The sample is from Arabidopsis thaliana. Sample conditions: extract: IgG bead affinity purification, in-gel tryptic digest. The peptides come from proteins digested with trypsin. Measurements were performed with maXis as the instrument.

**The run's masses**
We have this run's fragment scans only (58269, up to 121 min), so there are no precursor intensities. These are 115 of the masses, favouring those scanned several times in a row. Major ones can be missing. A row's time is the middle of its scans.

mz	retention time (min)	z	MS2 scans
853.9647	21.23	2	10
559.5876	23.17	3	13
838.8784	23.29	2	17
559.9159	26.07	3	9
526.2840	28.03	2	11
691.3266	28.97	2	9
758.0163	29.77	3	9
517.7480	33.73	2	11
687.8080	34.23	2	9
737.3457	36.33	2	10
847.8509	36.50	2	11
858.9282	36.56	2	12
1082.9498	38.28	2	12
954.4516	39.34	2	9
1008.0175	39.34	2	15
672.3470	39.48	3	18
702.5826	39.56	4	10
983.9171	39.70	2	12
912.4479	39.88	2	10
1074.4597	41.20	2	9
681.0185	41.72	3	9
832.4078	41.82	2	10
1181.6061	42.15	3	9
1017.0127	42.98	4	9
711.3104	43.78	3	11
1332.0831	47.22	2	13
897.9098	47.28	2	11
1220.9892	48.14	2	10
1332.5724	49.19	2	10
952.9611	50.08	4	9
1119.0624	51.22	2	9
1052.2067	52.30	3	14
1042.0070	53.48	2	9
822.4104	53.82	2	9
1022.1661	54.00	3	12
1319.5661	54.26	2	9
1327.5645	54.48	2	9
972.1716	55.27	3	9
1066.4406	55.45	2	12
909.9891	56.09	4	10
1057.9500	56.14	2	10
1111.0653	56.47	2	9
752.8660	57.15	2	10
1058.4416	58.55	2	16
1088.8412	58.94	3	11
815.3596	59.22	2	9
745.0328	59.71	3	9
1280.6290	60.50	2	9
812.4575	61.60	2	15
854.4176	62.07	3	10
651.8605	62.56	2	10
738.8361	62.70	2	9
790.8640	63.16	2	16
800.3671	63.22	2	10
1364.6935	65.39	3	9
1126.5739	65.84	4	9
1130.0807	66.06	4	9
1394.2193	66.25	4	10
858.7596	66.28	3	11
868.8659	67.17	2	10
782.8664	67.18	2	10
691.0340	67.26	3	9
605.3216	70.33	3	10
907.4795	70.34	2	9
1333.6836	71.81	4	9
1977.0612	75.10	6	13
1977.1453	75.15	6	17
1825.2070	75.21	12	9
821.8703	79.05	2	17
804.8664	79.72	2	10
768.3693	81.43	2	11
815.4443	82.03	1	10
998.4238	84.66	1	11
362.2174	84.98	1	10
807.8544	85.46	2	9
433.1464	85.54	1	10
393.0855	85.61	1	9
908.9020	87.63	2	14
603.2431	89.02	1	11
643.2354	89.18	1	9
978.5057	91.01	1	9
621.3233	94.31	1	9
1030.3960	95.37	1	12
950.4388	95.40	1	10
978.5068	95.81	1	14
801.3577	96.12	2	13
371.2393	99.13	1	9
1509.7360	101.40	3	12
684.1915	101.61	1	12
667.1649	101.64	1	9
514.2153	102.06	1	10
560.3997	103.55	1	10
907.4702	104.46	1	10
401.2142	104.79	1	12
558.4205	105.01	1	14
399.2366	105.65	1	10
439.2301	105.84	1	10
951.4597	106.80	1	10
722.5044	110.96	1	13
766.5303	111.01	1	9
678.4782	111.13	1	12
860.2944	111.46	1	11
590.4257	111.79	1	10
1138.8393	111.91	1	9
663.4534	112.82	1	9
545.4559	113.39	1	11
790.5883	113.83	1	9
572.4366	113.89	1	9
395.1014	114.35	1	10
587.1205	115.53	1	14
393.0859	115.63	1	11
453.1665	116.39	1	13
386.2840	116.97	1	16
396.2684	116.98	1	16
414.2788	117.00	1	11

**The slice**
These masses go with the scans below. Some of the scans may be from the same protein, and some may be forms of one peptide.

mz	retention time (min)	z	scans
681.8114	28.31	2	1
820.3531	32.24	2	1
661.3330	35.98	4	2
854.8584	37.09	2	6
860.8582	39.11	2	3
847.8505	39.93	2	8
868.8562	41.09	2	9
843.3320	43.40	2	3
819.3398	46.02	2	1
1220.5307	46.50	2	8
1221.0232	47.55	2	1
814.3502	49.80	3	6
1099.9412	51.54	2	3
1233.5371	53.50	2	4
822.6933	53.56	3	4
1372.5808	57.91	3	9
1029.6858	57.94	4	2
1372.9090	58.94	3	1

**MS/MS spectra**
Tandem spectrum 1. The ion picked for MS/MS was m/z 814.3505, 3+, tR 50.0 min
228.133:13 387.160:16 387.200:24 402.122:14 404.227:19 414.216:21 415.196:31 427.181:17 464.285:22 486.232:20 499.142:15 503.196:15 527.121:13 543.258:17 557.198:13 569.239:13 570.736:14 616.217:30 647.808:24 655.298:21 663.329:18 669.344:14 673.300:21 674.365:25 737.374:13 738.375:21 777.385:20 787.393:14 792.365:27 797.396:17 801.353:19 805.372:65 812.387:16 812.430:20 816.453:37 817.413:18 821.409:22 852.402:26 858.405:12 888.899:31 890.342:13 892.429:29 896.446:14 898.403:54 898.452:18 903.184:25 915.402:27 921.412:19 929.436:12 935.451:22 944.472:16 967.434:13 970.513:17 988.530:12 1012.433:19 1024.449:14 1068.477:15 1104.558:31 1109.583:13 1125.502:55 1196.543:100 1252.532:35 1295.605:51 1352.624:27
Leading candidate: LDESEVQNLC[+57.0215]NDGDN[+0.9840]GSEGFIK
Match confidence: 85%
Alternatives: -
Protein: Kinetochore-associated protein KNL-2 homolog (KNL2, F4KCE9)
Peak assignments: 427.181 is b4-H2O, 464.285 is y4, 655.298 is b6-H2O, 663.329 is y6-NH3, 673.300 is b6, 737.374 is y7, 801.353 is b7, 852.402 is y8, 915.402 is b8, 967.434 is y9, 1024.449 is y10

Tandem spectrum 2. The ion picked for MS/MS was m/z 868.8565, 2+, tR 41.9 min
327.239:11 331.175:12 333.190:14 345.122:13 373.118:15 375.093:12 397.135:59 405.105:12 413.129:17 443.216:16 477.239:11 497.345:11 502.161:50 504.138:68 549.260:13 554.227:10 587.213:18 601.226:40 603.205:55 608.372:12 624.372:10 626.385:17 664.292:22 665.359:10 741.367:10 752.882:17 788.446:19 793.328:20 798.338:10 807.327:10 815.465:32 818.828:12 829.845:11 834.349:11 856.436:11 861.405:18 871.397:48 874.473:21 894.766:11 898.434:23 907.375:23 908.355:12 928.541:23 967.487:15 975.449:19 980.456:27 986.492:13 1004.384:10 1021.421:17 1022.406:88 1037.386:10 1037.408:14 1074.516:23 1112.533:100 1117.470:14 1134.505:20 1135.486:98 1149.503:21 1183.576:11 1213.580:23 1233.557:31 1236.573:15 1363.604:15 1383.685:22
Leading candidate: [+42.0106]-DGC[+57.0215]EVINNEDSEWK
Match confidence: 90%
Alternatives: -
Protein: Kinetochore-associated protein KNL-2 homolog (KNL2, F4KCE9)
Peak assignments: 333.190 is y2, 375.093 is b3, 504.138 is b4, 549.260 is y4, 603.205 is b5, 664.292 is y5, 793.328 is y6, 907.375 is y7, 1004.384 is y8-NH3, 1021.421 is y8, 1117.470 is y9-NH3, 1134.505 is y9, 1233.557 is y10

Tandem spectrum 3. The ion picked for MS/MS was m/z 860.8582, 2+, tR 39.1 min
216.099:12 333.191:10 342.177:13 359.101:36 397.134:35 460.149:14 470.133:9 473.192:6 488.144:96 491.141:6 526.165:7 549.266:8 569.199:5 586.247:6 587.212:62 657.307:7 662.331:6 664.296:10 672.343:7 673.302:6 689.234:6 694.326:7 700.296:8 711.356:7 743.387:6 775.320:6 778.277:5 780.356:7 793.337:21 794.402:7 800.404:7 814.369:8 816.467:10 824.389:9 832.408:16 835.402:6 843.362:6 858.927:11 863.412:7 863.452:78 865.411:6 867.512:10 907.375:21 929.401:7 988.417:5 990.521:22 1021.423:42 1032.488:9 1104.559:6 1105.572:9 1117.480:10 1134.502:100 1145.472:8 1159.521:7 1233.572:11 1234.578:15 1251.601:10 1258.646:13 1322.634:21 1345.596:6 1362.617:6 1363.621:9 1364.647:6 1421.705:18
Against scan 2, this peptide measures about 16.00 Da lighter. The peaks in common include that scan's y2, y4, y5, y6, y7, y8, y9 and y10. Shifted by that mass: scan 2's b3 to 359.101, b4 to 488.144, b5 to 587.212.
Leading candidate: [+26.0157]-DGC[+57.0215]EVINNEDSEWK
Match confidence: 85%
Alternatives: -
Protein: Kinetochore-associated protein KNL-2 homolog (KNL2, F4KCE9)
Peak assignments: 333.191 is y2, 342.177 is internal INN, 359.101 is b3, 460.149 is a4, 470.133 is b4-H2O, 488.144 is b4, 549.266 is y4, 569.199 is b5-H2O, 587.212 is b5, 664.296 is y5, 673.302 is y11-NH3++, 700.296 is b6, 775.320 is y6-H2O, 793.337 is y6, 907.375 is y7, 1021.423 is y8, 1117.480 is y9-NH3, 1134.502 is y9, 1233.572 is y10, 1234.578 is y10 isotope, 1345.596 is y11-NH3, 1362.617 is y11, 1363.621 is y11 isotope

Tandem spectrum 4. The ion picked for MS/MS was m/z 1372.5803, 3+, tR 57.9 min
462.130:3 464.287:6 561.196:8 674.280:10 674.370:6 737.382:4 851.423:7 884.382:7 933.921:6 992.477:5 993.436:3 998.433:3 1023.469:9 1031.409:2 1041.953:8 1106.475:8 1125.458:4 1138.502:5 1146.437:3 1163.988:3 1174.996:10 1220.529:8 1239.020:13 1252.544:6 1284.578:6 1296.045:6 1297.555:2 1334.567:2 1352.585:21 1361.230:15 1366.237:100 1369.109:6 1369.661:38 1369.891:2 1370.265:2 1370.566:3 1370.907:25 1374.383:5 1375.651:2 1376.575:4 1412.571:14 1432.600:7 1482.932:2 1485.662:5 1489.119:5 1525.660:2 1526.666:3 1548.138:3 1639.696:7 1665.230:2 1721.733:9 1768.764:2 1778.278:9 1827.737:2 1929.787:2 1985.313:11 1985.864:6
Leading candidate: DGC[+57.0215]EVINNEDSEWKLDESEVQNLC[+57.0215]NDGDNGSEGFIK
Match confidence: 99%
Alternatives: -
Protein: Kinetochore-associated protein KNL-2 homolog (KNL2, F4KCE9)
Peak assignments: 462.130 is b4, 464.287 is y4, 561.196 is b5, 674.280 is b6, 737.382 is y7, 851.423 is y8, 884.382 is y16++, 933.921 is y17++, 998.433 is y18++, 1023.469 is y10, 1031.409 is b9, 1041.953 is y19++, 1106.475 is y20++, 1125.458 is b19++, 1138.502 is y11, 1146.437 is b10, 1163.988 is y21++, 1174.996 is b20++, 1220.529 is y22++, 1239.020 is b21++, 1252.544 is y12, 1284.578 is y23++, 1296.045 is b22++, 1352.585 is b23++, 1369.109 is y24-NH3++, 1412.571 is y13, 1432.600 is b24++, 1485.662 is y26++, 1525.660 is y14, 1526.666 is y14 isotope, 1639.696 is y15, 1721.733 is y30++, 1778.278 is y31++, 1985.313 is b35++

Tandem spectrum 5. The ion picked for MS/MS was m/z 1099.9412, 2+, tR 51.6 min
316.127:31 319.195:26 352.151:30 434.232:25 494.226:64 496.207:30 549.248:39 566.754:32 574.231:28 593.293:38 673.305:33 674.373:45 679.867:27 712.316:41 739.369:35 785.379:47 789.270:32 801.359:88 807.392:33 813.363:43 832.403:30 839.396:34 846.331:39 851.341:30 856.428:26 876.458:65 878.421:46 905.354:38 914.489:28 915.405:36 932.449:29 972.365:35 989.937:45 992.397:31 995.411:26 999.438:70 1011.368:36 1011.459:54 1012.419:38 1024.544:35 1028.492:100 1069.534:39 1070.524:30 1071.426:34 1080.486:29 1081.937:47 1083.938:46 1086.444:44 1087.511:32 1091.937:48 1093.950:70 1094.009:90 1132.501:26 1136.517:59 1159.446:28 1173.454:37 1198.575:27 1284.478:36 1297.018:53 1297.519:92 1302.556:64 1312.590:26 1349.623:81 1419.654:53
Relative to scan 1, the neutral mass is about 242.16 Da lighter. Recurring here: that scan's b6, b7 and b8.
Leading candidate: LDESEVQNLC[+57.0215]NDGDNGSEGF
Match confidence: 90%
Alternatives: -
Protein: Kinetochore-associated protein KNL-2 homolog (KNL2, F4KCE9)
Peak assignments: 352.151 is y3, 496.207 is y5, 574.231 is b5, 673.305 is b6, 801.359 is b7, 915.405 is b8, 1011.368 is y10, 1011.459 is b9-NH3, 1028.492 is b9, 1284.478 is y12, 1302.556 is b11

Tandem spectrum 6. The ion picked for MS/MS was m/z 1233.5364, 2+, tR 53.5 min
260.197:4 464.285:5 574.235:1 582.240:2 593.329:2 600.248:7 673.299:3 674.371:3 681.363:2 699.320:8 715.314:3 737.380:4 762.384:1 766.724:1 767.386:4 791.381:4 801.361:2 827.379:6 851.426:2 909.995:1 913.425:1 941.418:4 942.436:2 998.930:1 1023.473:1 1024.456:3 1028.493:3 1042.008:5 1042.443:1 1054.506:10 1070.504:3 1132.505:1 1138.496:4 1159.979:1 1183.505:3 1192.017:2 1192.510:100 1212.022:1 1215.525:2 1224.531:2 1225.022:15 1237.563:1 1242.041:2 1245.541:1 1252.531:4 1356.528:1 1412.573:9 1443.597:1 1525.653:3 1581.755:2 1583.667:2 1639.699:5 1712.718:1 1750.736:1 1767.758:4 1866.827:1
Compared with scan 4, this peptide measures about 1649.66 Da lighter. Recurring here: that scan's y7, y8, y10, y11, y12, y13, y14 and y15.
Leading candidate: [+26.0157]-LDESEVQNLC[+57.0215]NDGDNGSEGFIK
Match confidence: 85%
Alternatives: -
Protein: Kinetochore-associated protein KNL-2 homolog (KNL2, F4KCE9)
Peak assignments: 260.197 is y2, 464.285 is y4, 582.240 is b5-H2O, 593.329 is y5, 600.248 is b5, 699.320 is b6, 737.380 is y7, 827.379 is b7, 851.426 is y8, 913.425 is a8, 941.418 is b8, 1023.473 is y10, 1054.506 is b9, 1138.496 is y11, 1224.531 is p-H2O++, 1225.022 is p-NH3++, 1252.531 is y12, 1412.573 is y13, 1443.597 is b12, 1525.653 is y14, 1639.699 is y15, 1750.736 is y16-NH3, 1767.758 is y16, 1866.827 is y17

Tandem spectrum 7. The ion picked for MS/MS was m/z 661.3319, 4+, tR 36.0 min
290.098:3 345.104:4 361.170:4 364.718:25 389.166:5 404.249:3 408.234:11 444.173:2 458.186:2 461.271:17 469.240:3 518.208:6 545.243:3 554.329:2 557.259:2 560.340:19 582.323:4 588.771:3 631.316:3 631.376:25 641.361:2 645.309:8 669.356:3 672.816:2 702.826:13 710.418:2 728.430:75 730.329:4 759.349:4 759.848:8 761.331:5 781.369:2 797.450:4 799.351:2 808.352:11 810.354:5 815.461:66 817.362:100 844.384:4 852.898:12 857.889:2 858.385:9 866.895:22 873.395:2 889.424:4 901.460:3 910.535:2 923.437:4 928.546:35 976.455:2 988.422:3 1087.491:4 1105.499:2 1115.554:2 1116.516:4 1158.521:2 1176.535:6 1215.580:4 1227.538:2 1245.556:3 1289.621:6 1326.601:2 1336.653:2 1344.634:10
Leading candidate: unknown

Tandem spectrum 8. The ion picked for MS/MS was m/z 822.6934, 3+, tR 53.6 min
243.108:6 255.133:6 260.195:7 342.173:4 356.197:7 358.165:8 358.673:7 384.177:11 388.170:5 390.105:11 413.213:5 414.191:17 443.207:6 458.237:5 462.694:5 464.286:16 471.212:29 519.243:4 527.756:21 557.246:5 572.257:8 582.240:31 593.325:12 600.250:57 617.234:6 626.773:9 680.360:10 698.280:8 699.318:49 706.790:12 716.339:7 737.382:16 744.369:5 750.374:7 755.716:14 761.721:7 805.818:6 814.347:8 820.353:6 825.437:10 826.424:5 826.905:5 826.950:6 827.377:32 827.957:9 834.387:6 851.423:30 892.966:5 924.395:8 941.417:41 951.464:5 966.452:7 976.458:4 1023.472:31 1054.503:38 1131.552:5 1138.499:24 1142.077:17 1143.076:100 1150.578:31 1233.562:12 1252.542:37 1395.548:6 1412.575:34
The same neutral mass as scan 6, at another charge and at about the same time. The peaks in common include that scan's y4, y5, y7, y8, y10, y11, y12 and y13.
Leading candidate: [+26.0157]-LDESEVQNLC[+57.0215]NDGDNGSEGFIK
Match confidence: 85%
Alternatives: -
Protein: Kinetochore-associated protein KNL-2 homolog (KNL2, F4KCE9)
Peak assignments: 243.108 is internal QN, 255.133 is b2, 260.195 is y2, 384.177 is b3, 390.105 is internal C[+57.0215]ND, 464.286 is y4, 471.212 is b4, 572.257 is a5, 582.240 is b5-H2O, 593.325 is y5, 600.250 is b5, 626.773 is y12++, 680.360 is y6, 698.280 is y13-NH3++, 699.318 is b6, 706.790 is y13++, 737.382 is y7, 820.353 is y15++, 827.377 is b7, 851.423 is y8, 924.395 is b8-NH3, 941.417 is b8, 966.452 is y9, 1023.472 is y10, 1054.503 is b9, 1138.499 is y11, 1252.542 is y12, 1395.548 is y13-NH3, 1412.575 is y13

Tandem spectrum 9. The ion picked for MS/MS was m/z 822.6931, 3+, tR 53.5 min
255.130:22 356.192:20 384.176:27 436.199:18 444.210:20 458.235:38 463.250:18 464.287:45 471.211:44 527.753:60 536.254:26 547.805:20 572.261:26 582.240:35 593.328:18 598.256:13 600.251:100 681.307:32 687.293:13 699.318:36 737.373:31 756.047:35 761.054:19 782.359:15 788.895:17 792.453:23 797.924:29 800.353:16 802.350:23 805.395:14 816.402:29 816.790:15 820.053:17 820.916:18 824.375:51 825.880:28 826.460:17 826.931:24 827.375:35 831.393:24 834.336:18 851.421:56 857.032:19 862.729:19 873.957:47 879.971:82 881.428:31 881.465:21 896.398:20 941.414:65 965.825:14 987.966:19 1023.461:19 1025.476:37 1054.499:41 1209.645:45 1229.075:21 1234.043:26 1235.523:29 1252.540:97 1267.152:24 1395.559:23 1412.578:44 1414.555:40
The same neutral mass as scan 6, at another charge and at about the same time. The peaks in common include scan 6's b9, y4, y5, y7, y8, y10, y12 and y13.
Leading candidate: [+26.0157]-LDESEVQNLC[+57.0215]NDGDNGSEGFIK
Match confidence: 85%
Alternatives: -
Protein: Kinetochore-associated protein KNL-2 homolog (KNL2, F4KCE9)
Peak assignments: 255.130 is b2, 356.192 is internal QNL, 384.176 is b3, 444.210 is internal SEVQ, 464.287 is y4, 471.211 is b4, 582.240 is b5-H2O, 593.328 is y5, 600.251 is b5, 681.307 is b6-H2O, 699.318 is b6, 737.373 is y7, 827.375 is b7, 851.421 is y8, 941.414 is b8, 1023.461 is y10, 1054.499 is b9, 1235.523 is y12-NH3, 1252.540 is y12, 1395.559 is y13-NH3, 1412.578 is y13

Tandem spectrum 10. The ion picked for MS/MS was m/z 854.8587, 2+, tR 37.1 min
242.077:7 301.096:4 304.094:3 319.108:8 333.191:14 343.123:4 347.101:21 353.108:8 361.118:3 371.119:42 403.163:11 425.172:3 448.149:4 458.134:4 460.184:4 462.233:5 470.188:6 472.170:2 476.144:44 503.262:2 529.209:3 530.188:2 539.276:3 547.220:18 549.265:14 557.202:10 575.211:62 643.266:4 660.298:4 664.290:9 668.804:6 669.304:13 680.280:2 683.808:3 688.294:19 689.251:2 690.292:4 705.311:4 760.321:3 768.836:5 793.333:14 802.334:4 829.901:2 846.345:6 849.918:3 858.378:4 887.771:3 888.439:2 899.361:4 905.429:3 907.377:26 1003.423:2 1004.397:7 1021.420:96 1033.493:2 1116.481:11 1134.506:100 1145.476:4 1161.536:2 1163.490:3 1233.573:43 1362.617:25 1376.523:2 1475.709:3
Leading candidate: unknown

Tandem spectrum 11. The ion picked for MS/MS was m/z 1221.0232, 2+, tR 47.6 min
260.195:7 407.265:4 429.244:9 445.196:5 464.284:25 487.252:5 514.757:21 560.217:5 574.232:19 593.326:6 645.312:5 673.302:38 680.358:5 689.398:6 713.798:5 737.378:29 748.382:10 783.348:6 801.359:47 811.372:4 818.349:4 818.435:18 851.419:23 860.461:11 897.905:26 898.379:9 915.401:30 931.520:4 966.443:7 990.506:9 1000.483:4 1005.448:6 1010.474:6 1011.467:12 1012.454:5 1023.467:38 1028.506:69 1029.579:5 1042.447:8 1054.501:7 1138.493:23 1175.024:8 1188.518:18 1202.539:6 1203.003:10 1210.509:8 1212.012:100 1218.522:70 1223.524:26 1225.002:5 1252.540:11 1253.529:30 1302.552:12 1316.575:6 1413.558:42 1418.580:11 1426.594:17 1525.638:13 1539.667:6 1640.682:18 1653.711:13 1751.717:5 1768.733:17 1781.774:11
Same neutral mass as scan 1, at another charge, but 2 min earlier. A modification may sit on another residue here, which would move the fragments between the two sites. The peaks in common include that scan's b6, b7, b8, y4 and y7.
Leading candidate: LDESEVQNLC[+57.0215]N[+0.9840]DGDNGSEGFIK
Match confidence: 99%
Alternatives: -
Protein: Kinetochore-associated protein KNL-2 homolog (KNL2, F4KCE9)
Peak assignments: 260.195 is y2, 407.265 is y3, 445.196 is b4, 464.284 is y4, 574.232 is b5, 593.326 is y5, 673.302 is b6, 680.358 is y6, 737.378 is y7, 783.348 is b7-H2O, 801.359 is b7, 851.419 is y8, 898.379 is b8-NH3, 915.401 is b8, 966.443 is y9, 1005.448 is y10-H2O, 1010.474 is b9-H2O, 1011.467 is b9-NH3, 1023.467 is y10, 1042.447 is y19++, 1138.493 is y11, 1188.518 is b10, 1212.012 is p-H2O++, 1253.529 is y12, 1413.558 is y13, 1418.580 is b12, 1640.682 is y15, 1751.717 is y16-NH3, 1768.733 is y16

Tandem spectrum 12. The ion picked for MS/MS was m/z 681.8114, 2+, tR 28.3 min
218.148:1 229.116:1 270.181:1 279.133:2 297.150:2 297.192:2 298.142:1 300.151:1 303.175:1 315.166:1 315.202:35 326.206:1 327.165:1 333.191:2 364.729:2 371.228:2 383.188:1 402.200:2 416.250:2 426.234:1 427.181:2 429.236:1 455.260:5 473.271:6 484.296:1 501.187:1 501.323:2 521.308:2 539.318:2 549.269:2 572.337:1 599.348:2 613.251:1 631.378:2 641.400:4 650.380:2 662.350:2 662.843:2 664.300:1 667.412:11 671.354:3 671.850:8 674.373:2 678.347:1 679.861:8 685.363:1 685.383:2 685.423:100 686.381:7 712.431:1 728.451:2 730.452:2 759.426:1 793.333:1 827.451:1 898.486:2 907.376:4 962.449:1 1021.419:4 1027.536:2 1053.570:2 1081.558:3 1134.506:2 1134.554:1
Against scan 3, this peptide measures about 358.09 Da lighter. Shared peaks include that scan's y2, y4, y5, y6, y7, y8 and y9. Moved by the same mass: scan 3's b5 to 229.116 (b2 here).
Leading candidate: EVINNEDSEWK
Match confidence: 90%
Alternatives: -
Protein: Kinetochore-associated protein KNL-2 homolog (KNL2, F4KCE9)
Peak assignments: 229.116 is b2, 333.191 is y2, 549.269 is y4, 664.300 is y5, 793.333 is y6, 907.376 is y7, 1021.419 is y8, 1134.506 is y9

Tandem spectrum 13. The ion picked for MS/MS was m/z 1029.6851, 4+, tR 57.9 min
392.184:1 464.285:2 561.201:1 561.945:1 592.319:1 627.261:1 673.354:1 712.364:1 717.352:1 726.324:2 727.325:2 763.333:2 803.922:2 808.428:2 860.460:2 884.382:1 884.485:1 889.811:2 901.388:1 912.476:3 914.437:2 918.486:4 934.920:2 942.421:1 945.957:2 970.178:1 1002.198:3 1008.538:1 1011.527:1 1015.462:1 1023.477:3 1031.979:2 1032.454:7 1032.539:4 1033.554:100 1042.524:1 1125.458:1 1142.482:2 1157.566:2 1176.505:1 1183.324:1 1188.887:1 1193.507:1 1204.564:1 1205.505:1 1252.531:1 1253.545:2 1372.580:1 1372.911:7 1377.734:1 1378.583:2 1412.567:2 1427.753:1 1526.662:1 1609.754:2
The same neutral mass as scan 4, in a different charge state and at about the same time. Shared peaks include scan 4's b5, b19++, y4, y10, y12, y13 and y16++.
Leading candidate: DGC[+57.0215]EVINNEDSEWKLDESEVQNLC[+57.0215]NDGDNGSEGFIK
Match confidence: 60%
Alternatives: -
Protein: Kinetochore-associated protein KNL-2 homolog (KNL2, F4KCE9), if the peptide is right
Peak assignments: 464.285 is y4, 561.201 is b5, 763.333 is y14++, 884.382 is y16++, 1023.477 is y10, 1125.458 is b19++, 1252.531 is y12, 1372.580 is p+++, 1412.567 is y13

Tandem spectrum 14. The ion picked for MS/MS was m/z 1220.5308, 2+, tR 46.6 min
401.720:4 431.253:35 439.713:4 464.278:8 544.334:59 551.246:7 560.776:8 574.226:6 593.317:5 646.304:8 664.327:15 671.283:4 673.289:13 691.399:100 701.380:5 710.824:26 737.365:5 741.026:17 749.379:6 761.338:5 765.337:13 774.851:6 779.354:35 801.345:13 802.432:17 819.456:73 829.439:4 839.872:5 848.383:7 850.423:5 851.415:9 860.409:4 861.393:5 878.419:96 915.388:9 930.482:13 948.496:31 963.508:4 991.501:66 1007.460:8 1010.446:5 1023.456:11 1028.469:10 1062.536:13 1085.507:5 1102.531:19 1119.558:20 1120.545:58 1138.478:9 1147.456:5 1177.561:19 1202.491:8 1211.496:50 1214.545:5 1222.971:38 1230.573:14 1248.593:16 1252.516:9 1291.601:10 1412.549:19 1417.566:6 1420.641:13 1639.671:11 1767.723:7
Relative to scan 1, the neutral mass is about 0.98 Da lighter. Shared peaks include scan 1's b6, b7, b8, y4 and y7. Moved by the same mass: scan 1's y8 to 851.415, y10 to 1023.456.
Leading candidate: LDESEVQNLC[+57.0215]NDGDNGSEGFIK
Match confidence: 90%
Alternatives: -
Protein: Kinetochore-associated protein KNL-2 homolog (KNL2, F4KCE9)
Peak assignments: 464.278 is y4, 574.226 is b5, 593.317 is y5, 673.289 is b6, 737.365 is y7, 801.345 is b7, 851.415 is y8, 915.388 is b8, 1023.456 is y10, 1028.469 is b9, 1138.478 is y11, 1211.496 is p-H2O++, 1252.516 is y12, 1412.549 is y13, 1417.566 is b12, 1639.671 is y15, 1767.723 is y16

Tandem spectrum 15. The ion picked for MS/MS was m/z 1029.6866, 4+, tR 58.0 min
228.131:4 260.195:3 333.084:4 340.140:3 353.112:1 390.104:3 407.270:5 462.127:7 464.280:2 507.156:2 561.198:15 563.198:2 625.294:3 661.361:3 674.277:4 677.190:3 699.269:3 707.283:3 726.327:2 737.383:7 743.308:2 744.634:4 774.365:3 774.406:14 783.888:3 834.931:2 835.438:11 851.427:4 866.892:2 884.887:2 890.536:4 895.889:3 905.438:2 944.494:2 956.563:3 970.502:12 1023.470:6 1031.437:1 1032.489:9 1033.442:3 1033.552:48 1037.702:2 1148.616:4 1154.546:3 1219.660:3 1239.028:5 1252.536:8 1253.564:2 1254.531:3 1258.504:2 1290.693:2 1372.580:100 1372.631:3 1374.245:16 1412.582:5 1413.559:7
The same neutral mass as scan 4, at another charge and at about the same time. The peaks in common include that scan's b6, b21++, y4, y7, y8, y10, y12 and y13.
Leading candidate: DGC[+57.0215]EVINNEDSEWKLDESEVQNLC[+57.0215]NDGDNGSEGFIK
Match confidence: 90%
Alternatives: -
Protein: Kinetochore-associated protein KNL-2 homolog (KNL2, F4KCE9)
Peak assignments: 260.195 is y2, 333.084 is b3, 390.104 is internal C[+57.0215]ND, 407.270 is y3, 462.127 is b4, 464.280 is y4, 561.198 is b5, 674.277 is b6, 737.383 is y7, 851.427 is y8, 1023.470 is y10, 1033.442 is y19-NH3++, 1239.028 is b21++, 1252.536 is y12, 1372.580 is p+++, 1412.582 is y13

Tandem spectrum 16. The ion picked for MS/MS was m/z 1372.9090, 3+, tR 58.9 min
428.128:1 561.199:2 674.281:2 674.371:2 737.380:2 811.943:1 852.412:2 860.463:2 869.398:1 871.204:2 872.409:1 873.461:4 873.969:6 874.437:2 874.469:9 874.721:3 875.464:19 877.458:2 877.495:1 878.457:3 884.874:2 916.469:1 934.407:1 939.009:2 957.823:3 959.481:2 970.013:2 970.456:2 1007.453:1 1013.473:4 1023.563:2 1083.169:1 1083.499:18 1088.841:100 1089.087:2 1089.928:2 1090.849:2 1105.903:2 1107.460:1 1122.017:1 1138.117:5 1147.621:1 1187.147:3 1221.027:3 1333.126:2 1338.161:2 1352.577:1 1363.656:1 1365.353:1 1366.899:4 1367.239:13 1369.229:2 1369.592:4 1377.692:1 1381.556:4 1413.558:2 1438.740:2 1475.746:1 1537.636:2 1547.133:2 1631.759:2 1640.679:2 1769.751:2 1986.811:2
Against scan 4, the neutral mass is about 0.99 Da heavier. Shared peaks include scan 4's b5, b6, b23++ and y7. Moved by the same mass, divided by the ion's charge: scan 4's y8 to 852.412, y13 to 1413.558, y15 to 1640.679, y16++ to 884.874, y17++ to 934.407.
Leading candidate: DGC[+57.0215]EVINNEDSEWKLDESEVQNLC[+57.0215]NDGDN[+0.9840]GSEGFIK
Match confidence: 85%
Alternatives: -
Protein: Kinetochore-associated protein KNL-2 homolog (KNL2, F4KCE9)
Peak assignments: 561.199 is b5, 674.281 is b6, 737.380 is y7, 852.412 is y8, 884.874 is y16++, 934.407 is y17++, 1221.027 is y22++, 1352.577 is b23++, 1366.899 is p-H2O+++, 1367.239 is p-NH3+++, 1369.592 is y24-NH3++, 1413.558 is y13, 1547.133 is b26++, 1640.679 is y15, 1769.751 is y31-H2O++

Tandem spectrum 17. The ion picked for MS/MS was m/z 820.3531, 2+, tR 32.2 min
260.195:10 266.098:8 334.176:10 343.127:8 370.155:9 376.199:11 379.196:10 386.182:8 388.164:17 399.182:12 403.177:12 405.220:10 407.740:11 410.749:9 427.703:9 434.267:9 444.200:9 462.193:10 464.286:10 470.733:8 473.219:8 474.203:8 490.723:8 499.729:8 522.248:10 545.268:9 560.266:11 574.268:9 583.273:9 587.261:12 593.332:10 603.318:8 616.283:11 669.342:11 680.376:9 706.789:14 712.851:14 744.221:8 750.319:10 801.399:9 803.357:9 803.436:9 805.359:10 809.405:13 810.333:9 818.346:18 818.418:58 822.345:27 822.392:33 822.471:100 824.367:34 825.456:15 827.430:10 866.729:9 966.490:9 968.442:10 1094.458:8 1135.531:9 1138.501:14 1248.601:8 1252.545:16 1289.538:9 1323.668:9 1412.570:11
Relative to scan 14, this peptide measures about 800.36 Da lighter. Shared peaks include that scan's y4, y11 and y13.
Leading candidate: NLC[+57.0215]NDGDNGSEGFIK
Match confidence: 90%
Alternatives: -
Protein: Kinetochore-associated protein KNL-2 homolog (KNL2, F4KCE9)
Peak assignments: 260.195 is y2, 370.155 is b3-H2O, 388.164 is b3, 464.286 is y4, 593.332 is y5, 706.789 is y13++, 1138.501 is y11, 1252.545 is y12, 1412.570 is y13

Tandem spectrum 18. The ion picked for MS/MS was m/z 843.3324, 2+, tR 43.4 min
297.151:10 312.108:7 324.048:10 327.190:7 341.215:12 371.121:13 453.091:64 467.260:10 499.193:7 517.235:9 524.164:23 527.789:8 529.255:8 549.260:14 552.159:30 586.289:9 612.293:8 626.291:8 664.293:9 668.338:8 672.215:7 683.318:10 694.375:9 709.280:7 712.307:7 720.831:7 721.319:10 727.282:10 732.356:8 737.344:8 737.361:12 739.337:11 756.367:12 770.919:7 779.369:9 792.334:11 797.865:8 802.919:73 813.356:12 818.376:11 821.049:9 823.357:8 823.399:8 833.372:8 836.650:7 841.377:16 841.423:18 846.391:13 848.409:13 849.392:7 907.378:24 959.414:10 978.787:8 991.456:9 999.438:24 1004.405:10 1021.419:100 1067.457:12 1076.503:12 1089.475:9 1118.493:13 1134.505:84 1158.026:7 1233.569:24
Compared with scan 3, the neutral mass is about 35.05 Da lighter. The peaks in common include that scan's y4, y5, y7, y8, y9 and y10. Shifted by that mass: scan 3's b3 to 324.048, b4 to 453.091, b5 to 552.159.
Leading candidate: DGC[+47.9847]EVINNEDSEWK
Match confidence: 85%
Alternatives: -
Protein: Kinetochore-associated protein KNL-2 homolog (KNL2, F4KCE9)
Peak assignments: 324.048 is b3, 453.091 is b4, 524.164 is a5, 549.260 is y4, 552.159 is b5, 664.293 is y5, 907.378 is y7, 1021.419 is y8, 1134.505 is y9, 1233.569 is y10

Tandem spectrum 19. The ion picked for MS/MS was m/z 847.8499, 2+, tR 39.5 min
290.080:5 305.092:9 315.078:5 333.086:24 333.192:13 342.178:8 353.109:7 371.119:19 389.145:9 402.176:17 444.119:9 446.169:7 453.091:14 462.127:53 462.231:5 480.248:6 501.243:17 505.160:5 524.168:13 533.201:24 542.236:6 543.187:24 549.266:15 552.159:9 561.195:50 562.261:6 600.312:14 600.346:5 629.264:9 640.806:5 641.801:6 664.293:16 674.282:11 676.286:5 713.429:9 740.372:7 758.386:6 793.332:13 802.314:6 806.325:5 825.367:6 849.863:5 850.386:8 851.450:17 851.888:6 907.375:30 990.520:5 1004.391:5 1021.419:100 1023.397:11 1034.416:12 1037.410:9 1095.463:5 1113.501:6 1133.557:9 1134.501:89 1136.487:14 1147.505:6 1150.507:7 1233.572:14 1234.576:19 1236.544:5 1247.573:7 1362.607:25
Against scan 18, the neutral mass is about 9.04 Da heavier. Recurring here: that scan's y4, y5, y7, y8, y9 and y10. Moved by the same mass: that scan's b3 to 333.086, b4 to 462.127, b5 to 561.195.
Leading candidate: DGC[+57.0215]EVINNEDSEWK
Match confidence: 99%
Alternatives: -
Protein: Kinetochore-associated protein KNL-2 homolog (KNL2, F4KCE9)
Peak assignments: 290.080 is internal C[+57.0215]E, 305.092 is a3, 315.078 is b3-H2O, 333.086 is b3, 333.192 is y2, 342.178 is internal INN, 389.145 is internal C[+57.0215]EV, 444.119 is b4-H2O, 446.169 is internal GC[+57.0215]EV, 462.127 is b4, 462.231 is y3, 533.201 is a5, 543.187 is b5-H2O, 549.266 is y4, 561.195 is b5, 664.293 is y5, 674.282 is b6, 793.332 is y6, 907.375 is y7, 1004.391 is y8-NH3, 1021.419 is y8, 1134.501 is y9, 1233.572 is y10, 1234.576 is y10 isotope, 1362.607 is y11

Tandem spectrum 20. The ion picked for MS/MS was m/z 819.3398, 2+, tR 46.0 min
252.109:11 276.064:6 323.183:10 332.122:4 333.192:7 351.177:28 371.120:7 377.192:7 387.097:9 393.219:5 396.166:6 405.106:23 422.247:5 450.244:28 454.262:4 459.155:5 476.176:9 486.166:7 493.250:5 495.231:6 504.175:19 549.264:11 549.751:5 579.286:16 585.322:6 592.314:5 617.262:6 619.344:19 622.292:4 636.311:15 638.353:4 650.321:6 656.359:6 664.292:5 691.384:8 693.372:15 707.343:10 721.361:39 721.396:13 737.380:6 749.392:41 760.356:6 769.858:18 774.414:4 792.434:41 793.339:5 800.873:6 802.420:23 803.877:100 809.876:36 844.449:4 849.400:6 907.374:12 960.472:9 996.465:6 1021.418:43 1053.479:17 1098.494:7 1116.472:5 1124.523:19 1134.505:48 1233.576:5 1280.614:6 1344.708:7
Compared with scan 19, this peptide measures about 57.02 Da lighter. Recurring here: that scan's y2, y4, y5, y6, y7, y8, y9 and y10. Shifted by that mass: scan 19's b3 to 276.064, b4 to 405.106, b5 to 504.175, b6 to 617.262.
Leading candidate: DGCEVINNEDSEWK
Match confidence: 99%
Alternatives: -
Protein: Kinetochore-associated protein KNL-2 homolog (KNL2, F4KCE9)
Peak assignments: 276.064 is b3, 333.192 is y2, 387.097 is b4-H2O, 405.106 is b4, 476.176 is a5, 486.166 is b5-H2O, 504.175 is b5, 549.264 is y4, 617.262 is b6, 664.292 is y5, 793.339 is y6, 907.374 is y7, 1021.418 is y8, 1134.505 is y9, 1233.576 is y10

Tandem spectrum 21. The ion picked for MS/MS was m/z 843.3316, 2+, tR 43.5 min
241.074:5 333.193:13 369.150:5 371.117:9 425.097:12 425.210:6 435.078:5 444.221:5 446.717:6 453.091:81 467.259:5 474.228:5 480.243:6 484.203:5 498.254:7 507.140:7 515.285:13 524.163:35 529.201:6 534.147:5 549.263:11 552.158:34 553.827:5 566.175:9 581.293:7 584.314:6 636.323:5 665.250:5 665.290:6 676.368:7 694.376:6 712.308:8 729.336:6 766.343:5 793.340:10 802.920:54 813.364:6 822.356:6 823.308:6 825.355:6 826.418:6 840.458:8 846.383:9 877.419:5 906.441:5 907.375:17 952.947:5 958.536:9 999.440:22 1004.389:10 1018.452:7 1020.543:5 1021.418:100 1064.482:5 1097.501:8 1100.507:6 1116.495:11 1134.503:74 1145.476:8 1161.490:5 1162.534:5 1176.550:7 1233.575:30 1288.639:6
Same precursor as scan 18 and at about the same time. Recurring here: that scan's b4, b5, y4, y7, y8, y9 and y10.
Leading candidate: DGC[+47.9847]EVINNEDSEWK
Match confidence: 85%
Alternatives: -
Protein: Kinetochore-associated protein KNL-2 homolog (KNL2, F4KCE9)
Peak assignments: 333.193 is y2, 425.097 is a4, 435.078 is b4-H2O, 444.221 is y3-H2O, 453.091 is b4, 524.163 is a5, 534.147 is b5-H2O, 549.263 is y4, 552.158 is b5, 665.250 is b6, 793.340 is y6, 907.375 is y7, 1004.389 is y8-NH3, 1021.418 is y8, 1116.495 is y9-H2O, 1134.503 is y9, 1233.575 is y10

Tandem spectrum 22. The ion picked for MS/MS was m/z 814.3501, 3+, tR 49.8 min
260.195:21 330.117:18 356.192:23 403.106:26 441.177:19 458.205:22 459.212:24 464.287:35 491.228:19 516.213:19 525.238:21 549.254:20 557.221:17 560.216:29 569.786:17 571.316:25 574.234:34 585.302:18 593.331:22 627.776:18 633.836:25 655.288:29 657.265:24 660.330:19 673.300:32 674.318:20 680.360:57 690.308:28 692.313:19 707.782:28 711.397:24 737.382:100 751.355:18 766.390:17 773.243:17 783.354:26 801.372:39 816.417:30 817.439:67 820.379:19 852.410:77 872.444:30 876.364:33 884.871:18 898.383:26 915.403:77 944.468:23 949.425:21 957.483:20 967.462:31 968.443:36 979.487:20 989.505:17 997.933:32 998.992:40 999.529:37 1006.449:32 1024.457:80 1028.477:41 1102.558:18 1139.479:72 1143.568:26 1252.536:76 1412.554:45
Same precursor as scan 1 and at about the same time. The peaks in common include that scan's b6, b7, b8, y4, y7, y8 and y10.
Leading candidate: LDESEVQNLC[+57.0215]NDGDN[+0.9840]GSEGFIK
Match confidence: 99%
Alternatives: -
Protein: Kinetochore-associated protein KNL-2 homolog (KNL2, F4KCE9)
Peak assignments: 260.195 is y2, 356.192 is internal QNL, 403.106 is internal DGDN[+0.9840], 464.287 is y4, 574.234 is b5, 593.331 is y5, 655.288 is b6-H2O, 673.300 is b6, 680.360 is y6, 737.382 is y7, 783.354 is b7-H2O, 801.372 is b7, 852.410 is y8, 876.364 is y16-NH3++, 884.871 is y16++, 898.383 is b8-NH3, 915.403 is b8, 949.425 is y9-H2O, 1006.449 is y10-H2O, 1024.457 is y10, 1028.477 is b9, 1139.479 is y11

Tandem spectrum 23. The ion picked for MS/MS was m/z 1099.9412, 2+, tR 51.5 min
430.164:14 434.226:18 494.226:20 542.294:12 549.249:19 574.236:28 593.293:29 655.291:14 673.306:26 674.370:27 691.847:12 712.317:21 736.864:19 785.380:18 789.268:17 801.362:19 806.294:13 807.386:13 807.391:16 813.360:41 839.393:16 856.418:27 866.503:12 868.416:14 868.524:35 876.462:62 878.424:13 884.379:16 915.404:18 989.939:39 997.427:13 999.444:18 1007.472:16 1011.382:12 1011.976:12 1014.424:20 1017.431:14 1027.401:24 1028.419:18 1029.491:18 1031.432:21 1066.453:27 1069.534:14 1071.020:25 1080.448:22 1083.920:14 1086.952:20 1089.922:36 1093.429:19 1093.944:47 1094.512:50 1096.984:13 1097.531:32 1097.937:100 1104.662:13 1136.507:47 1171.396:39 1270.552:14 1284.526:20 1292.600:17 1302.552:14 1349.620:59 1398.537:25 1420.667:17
The same precursor as scan 5 and at about the same time. Recurring here: that scan's b5, b6, b7, b8 and b11.
Leading candidate: LDESEVQNLC[+57.0215]NDGDNGSEGF
Match confidence: 90%
Alternatives: -
Protein: Kinetochore-associated protein KNL-2 homolog (KNL2, F4KCE9)
Peak assignments: 574.236 is b5, 655.291 is b6-H2O, 673.306 is b6, 801.362 is b7, 915.404 is b8, 1171.396 is y11, 1302.552 is b11, 1398.537 is y13

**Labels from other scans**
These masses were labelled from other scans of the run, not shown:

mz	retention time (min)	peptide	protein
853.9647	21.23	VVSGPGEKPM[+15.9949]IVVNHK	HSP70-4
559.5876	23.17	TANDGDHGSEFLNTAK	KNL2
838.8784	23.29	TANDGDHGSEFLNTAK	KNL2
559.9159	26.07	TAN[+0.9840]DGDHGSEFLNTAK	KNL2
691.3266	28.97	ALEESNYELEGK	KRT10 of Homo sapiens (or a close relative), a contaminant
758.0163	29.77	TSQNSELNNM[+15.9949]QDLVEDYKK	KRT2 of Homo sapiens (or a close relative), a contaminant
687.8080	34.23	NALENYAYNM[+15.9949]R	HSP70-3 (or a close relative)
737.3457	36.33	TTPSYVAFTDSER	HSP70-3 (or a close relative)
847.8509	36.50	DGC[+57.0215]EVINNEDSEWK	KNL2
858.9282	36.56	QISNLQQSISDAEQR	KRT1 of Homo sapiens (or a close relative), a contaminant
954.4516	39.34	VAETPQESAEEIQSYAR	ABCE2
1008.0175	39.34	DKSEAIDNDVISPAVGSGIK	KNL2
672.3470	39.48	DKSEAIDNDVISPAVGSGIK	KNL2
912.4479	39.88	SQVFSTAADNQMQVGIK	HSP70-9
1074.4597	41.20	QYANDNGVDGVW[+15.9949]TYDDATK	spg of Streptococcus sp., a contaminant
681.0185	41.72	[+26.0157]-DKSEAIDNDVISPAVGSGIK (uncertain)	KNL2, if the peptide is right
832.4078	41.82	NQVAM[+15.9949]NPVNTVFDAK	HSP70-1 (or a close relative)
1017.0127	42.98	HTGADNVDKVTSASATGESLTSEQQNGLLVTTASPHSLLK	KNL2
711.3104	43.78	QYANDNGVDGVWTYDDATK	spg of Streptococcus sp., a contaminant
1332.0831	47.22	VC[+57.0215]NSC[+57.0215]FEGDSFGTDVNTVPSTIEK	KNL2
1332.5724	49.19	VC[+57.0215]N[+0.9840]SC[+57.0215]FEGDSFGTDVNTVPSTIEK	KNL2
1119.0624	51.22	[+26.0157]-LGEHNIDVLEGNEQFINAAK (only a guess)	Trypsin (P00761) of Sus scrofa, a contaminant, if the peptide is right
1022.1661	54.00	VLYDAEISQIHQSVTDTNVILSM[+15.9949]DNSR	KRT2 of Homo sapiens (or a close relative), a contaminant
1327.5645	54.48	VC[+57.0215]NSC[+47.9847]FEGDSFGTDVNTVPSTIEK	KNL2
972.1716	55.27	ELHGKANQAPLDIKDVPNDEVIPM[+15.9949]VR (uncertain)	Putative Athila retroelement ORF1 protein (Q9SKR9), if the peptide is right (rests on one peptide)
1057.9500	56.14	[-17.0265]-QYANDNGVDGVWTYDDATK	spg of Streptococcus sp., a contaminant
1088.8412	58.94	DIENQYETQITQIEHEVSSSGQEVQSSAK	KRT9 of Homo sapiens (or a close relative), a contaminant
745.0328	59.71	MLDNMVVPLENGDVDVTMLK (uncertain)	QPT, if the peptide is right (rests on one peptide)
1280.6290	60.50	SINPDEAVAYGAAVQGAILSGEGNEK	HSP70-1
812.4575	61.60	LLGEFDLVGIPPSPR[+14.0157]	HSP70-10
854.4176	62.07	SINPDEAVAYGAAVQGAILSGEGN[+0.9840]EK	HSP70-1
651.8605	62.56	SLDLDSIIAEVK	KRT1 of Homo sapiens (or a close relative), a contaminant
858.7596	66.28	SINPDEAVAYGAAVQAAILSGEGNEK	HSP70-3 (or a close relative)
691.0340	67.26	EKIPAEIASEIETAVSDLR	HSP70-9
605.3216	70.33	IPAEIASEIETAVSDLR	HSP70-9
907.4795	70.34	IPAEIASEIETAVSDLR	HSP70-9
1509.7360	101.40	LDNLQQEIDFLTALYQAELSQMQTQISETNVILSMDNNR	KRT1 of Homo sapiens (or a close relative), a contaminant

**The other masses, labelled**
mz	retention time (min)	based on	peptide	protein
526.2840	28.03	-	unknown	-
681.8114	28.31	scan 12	EVINNEDSEWK	KNL2
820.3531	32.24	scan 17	NLC[+57.0215]NDGDNGSEGFIK	KNL2
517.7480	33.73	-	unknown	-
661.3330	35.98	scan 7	unknown	-
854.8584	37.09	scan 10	unknown	-
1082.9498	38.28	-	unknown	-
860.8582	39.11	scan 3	[+26.0157]-DGC[+57.0215]EVINNEDSEWK	KNL2
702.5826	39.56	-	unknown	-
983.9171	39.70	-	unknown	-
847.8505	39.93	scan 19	DGC[+57.0215]EVINNEDSEWK	KNL2
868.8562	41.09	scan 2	[+42.0106]-DGC[+57.0215]EVINNEDSEWK	KNL2
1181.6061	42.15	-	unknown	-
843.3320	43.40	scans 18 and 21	DGC[+47.9847]EVINNEDSEWK	KNL2
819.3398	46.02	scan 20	DGCEVINNEDSEWK	KNL2
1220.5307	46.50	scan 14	LDESEVQNLC[+57.0215]NDGDNGSEGFIK	KNL2
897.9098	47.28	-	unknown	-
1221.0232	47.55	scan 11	LDESEVQNLC[+57.0215]N[+0.9840]DGDNGSEGFIK	KNL2
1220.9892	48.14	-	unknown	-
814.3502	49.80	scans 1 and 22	LDESEVQNLC[+57.0215]NDGDN[+0.9840]GSEGFIK	KNL2
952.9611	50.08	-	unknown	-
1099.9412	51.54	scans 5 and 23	LDESEVQNLC[+57.0215]NDGDNGSEGF	KNL2
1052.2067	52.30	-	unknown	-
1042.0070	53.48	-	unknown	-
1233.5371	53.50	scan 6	[+26.0157]-LDESEVQNLC[+57.0215]NDGDNGSEGFIK	KNL2
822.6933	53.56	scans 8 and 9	[+26.0157]-LDESEVQNLC[+57.0215]NDGDNGSEGFIK	KNL2
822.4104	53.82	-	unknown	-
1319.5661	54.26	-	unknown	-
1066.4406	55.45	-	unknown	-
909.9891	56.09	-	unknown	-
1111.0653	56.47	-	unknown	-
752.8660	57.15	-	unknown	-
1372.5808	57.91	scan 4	DGC[+57.0215]EVINNEDSEWKLDESEVQNLC[+57.0215]NDGDNGSEGFIK	KNL2
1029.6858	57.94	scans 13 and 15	DGC[+57.0215]EVINNEDSEWKLDESEVQNLC[+57.0215]NDGDNGSEGFIK	KNL2
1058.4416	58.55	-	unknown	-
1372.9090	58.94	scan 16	DGC[+57.0215]EVINNEDSEWKLDESEVQNLC[+57.0215]NDGDN[+0.9840]GSEGFIK	KNL2
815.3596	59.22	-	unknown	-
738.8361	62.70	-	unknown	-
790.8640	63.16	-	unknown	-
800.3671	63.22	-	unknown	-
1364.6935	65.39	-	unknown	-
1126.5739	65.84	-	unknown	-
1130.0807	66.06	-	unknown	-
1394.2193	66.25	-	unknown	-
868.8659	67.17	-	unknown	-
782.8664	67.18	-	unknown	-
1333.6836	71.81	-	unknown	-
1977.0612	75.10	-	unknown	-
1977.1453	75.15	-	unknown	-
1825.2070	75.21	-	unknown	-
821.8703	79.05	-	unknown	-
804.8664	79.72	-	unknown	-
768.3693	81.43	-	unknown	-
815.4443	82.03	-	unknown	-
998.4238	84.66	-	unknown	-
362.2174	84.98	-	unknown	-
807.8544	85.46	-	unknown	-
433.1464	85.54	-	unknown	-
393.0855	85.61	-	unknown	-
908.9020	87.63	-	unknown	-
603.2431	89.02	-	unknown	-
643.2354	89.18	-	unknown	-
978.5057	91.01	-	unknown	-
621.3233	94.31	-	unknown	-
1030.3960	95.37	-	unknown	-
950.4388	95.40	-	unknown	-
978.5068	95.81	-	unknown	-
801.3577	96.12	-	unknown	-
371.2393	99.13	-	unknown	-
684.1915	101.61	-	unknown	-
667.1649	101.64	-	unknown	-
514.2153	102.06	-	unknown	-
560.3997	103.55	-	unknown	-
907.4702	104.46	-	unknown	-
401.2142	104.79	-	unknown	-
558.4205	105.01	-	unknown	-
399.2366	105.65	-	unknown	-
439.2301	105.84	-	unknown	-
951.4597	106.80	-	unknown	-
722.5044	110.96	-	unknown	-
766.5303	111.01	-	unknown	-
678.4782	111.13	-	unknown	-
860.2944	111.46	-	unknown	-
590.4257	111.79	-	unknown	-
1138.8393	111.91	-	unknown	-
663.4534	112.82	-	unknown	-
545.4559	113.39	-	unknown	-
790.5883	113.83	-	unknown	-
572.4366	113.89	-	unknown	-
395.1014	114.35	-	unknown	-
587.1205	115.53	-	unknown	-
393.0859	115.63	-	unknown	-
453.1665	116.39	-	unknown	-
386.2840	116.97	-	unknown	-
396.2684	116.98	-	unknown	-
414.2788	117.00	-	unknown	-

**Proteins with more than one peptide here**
- Scans 1, 2, 3, 4, 5, 6, 8, 9, 11, 12, 14, 15, 16, 17, 18, 19, 20, 21, 22 and 23: 6 peptides of Kinetochore-associated protein KNL-2 homolog (KNL2, F4KCE9). These scans cover residues 229-264 of its 598 residues. Scan 13 may belong here too.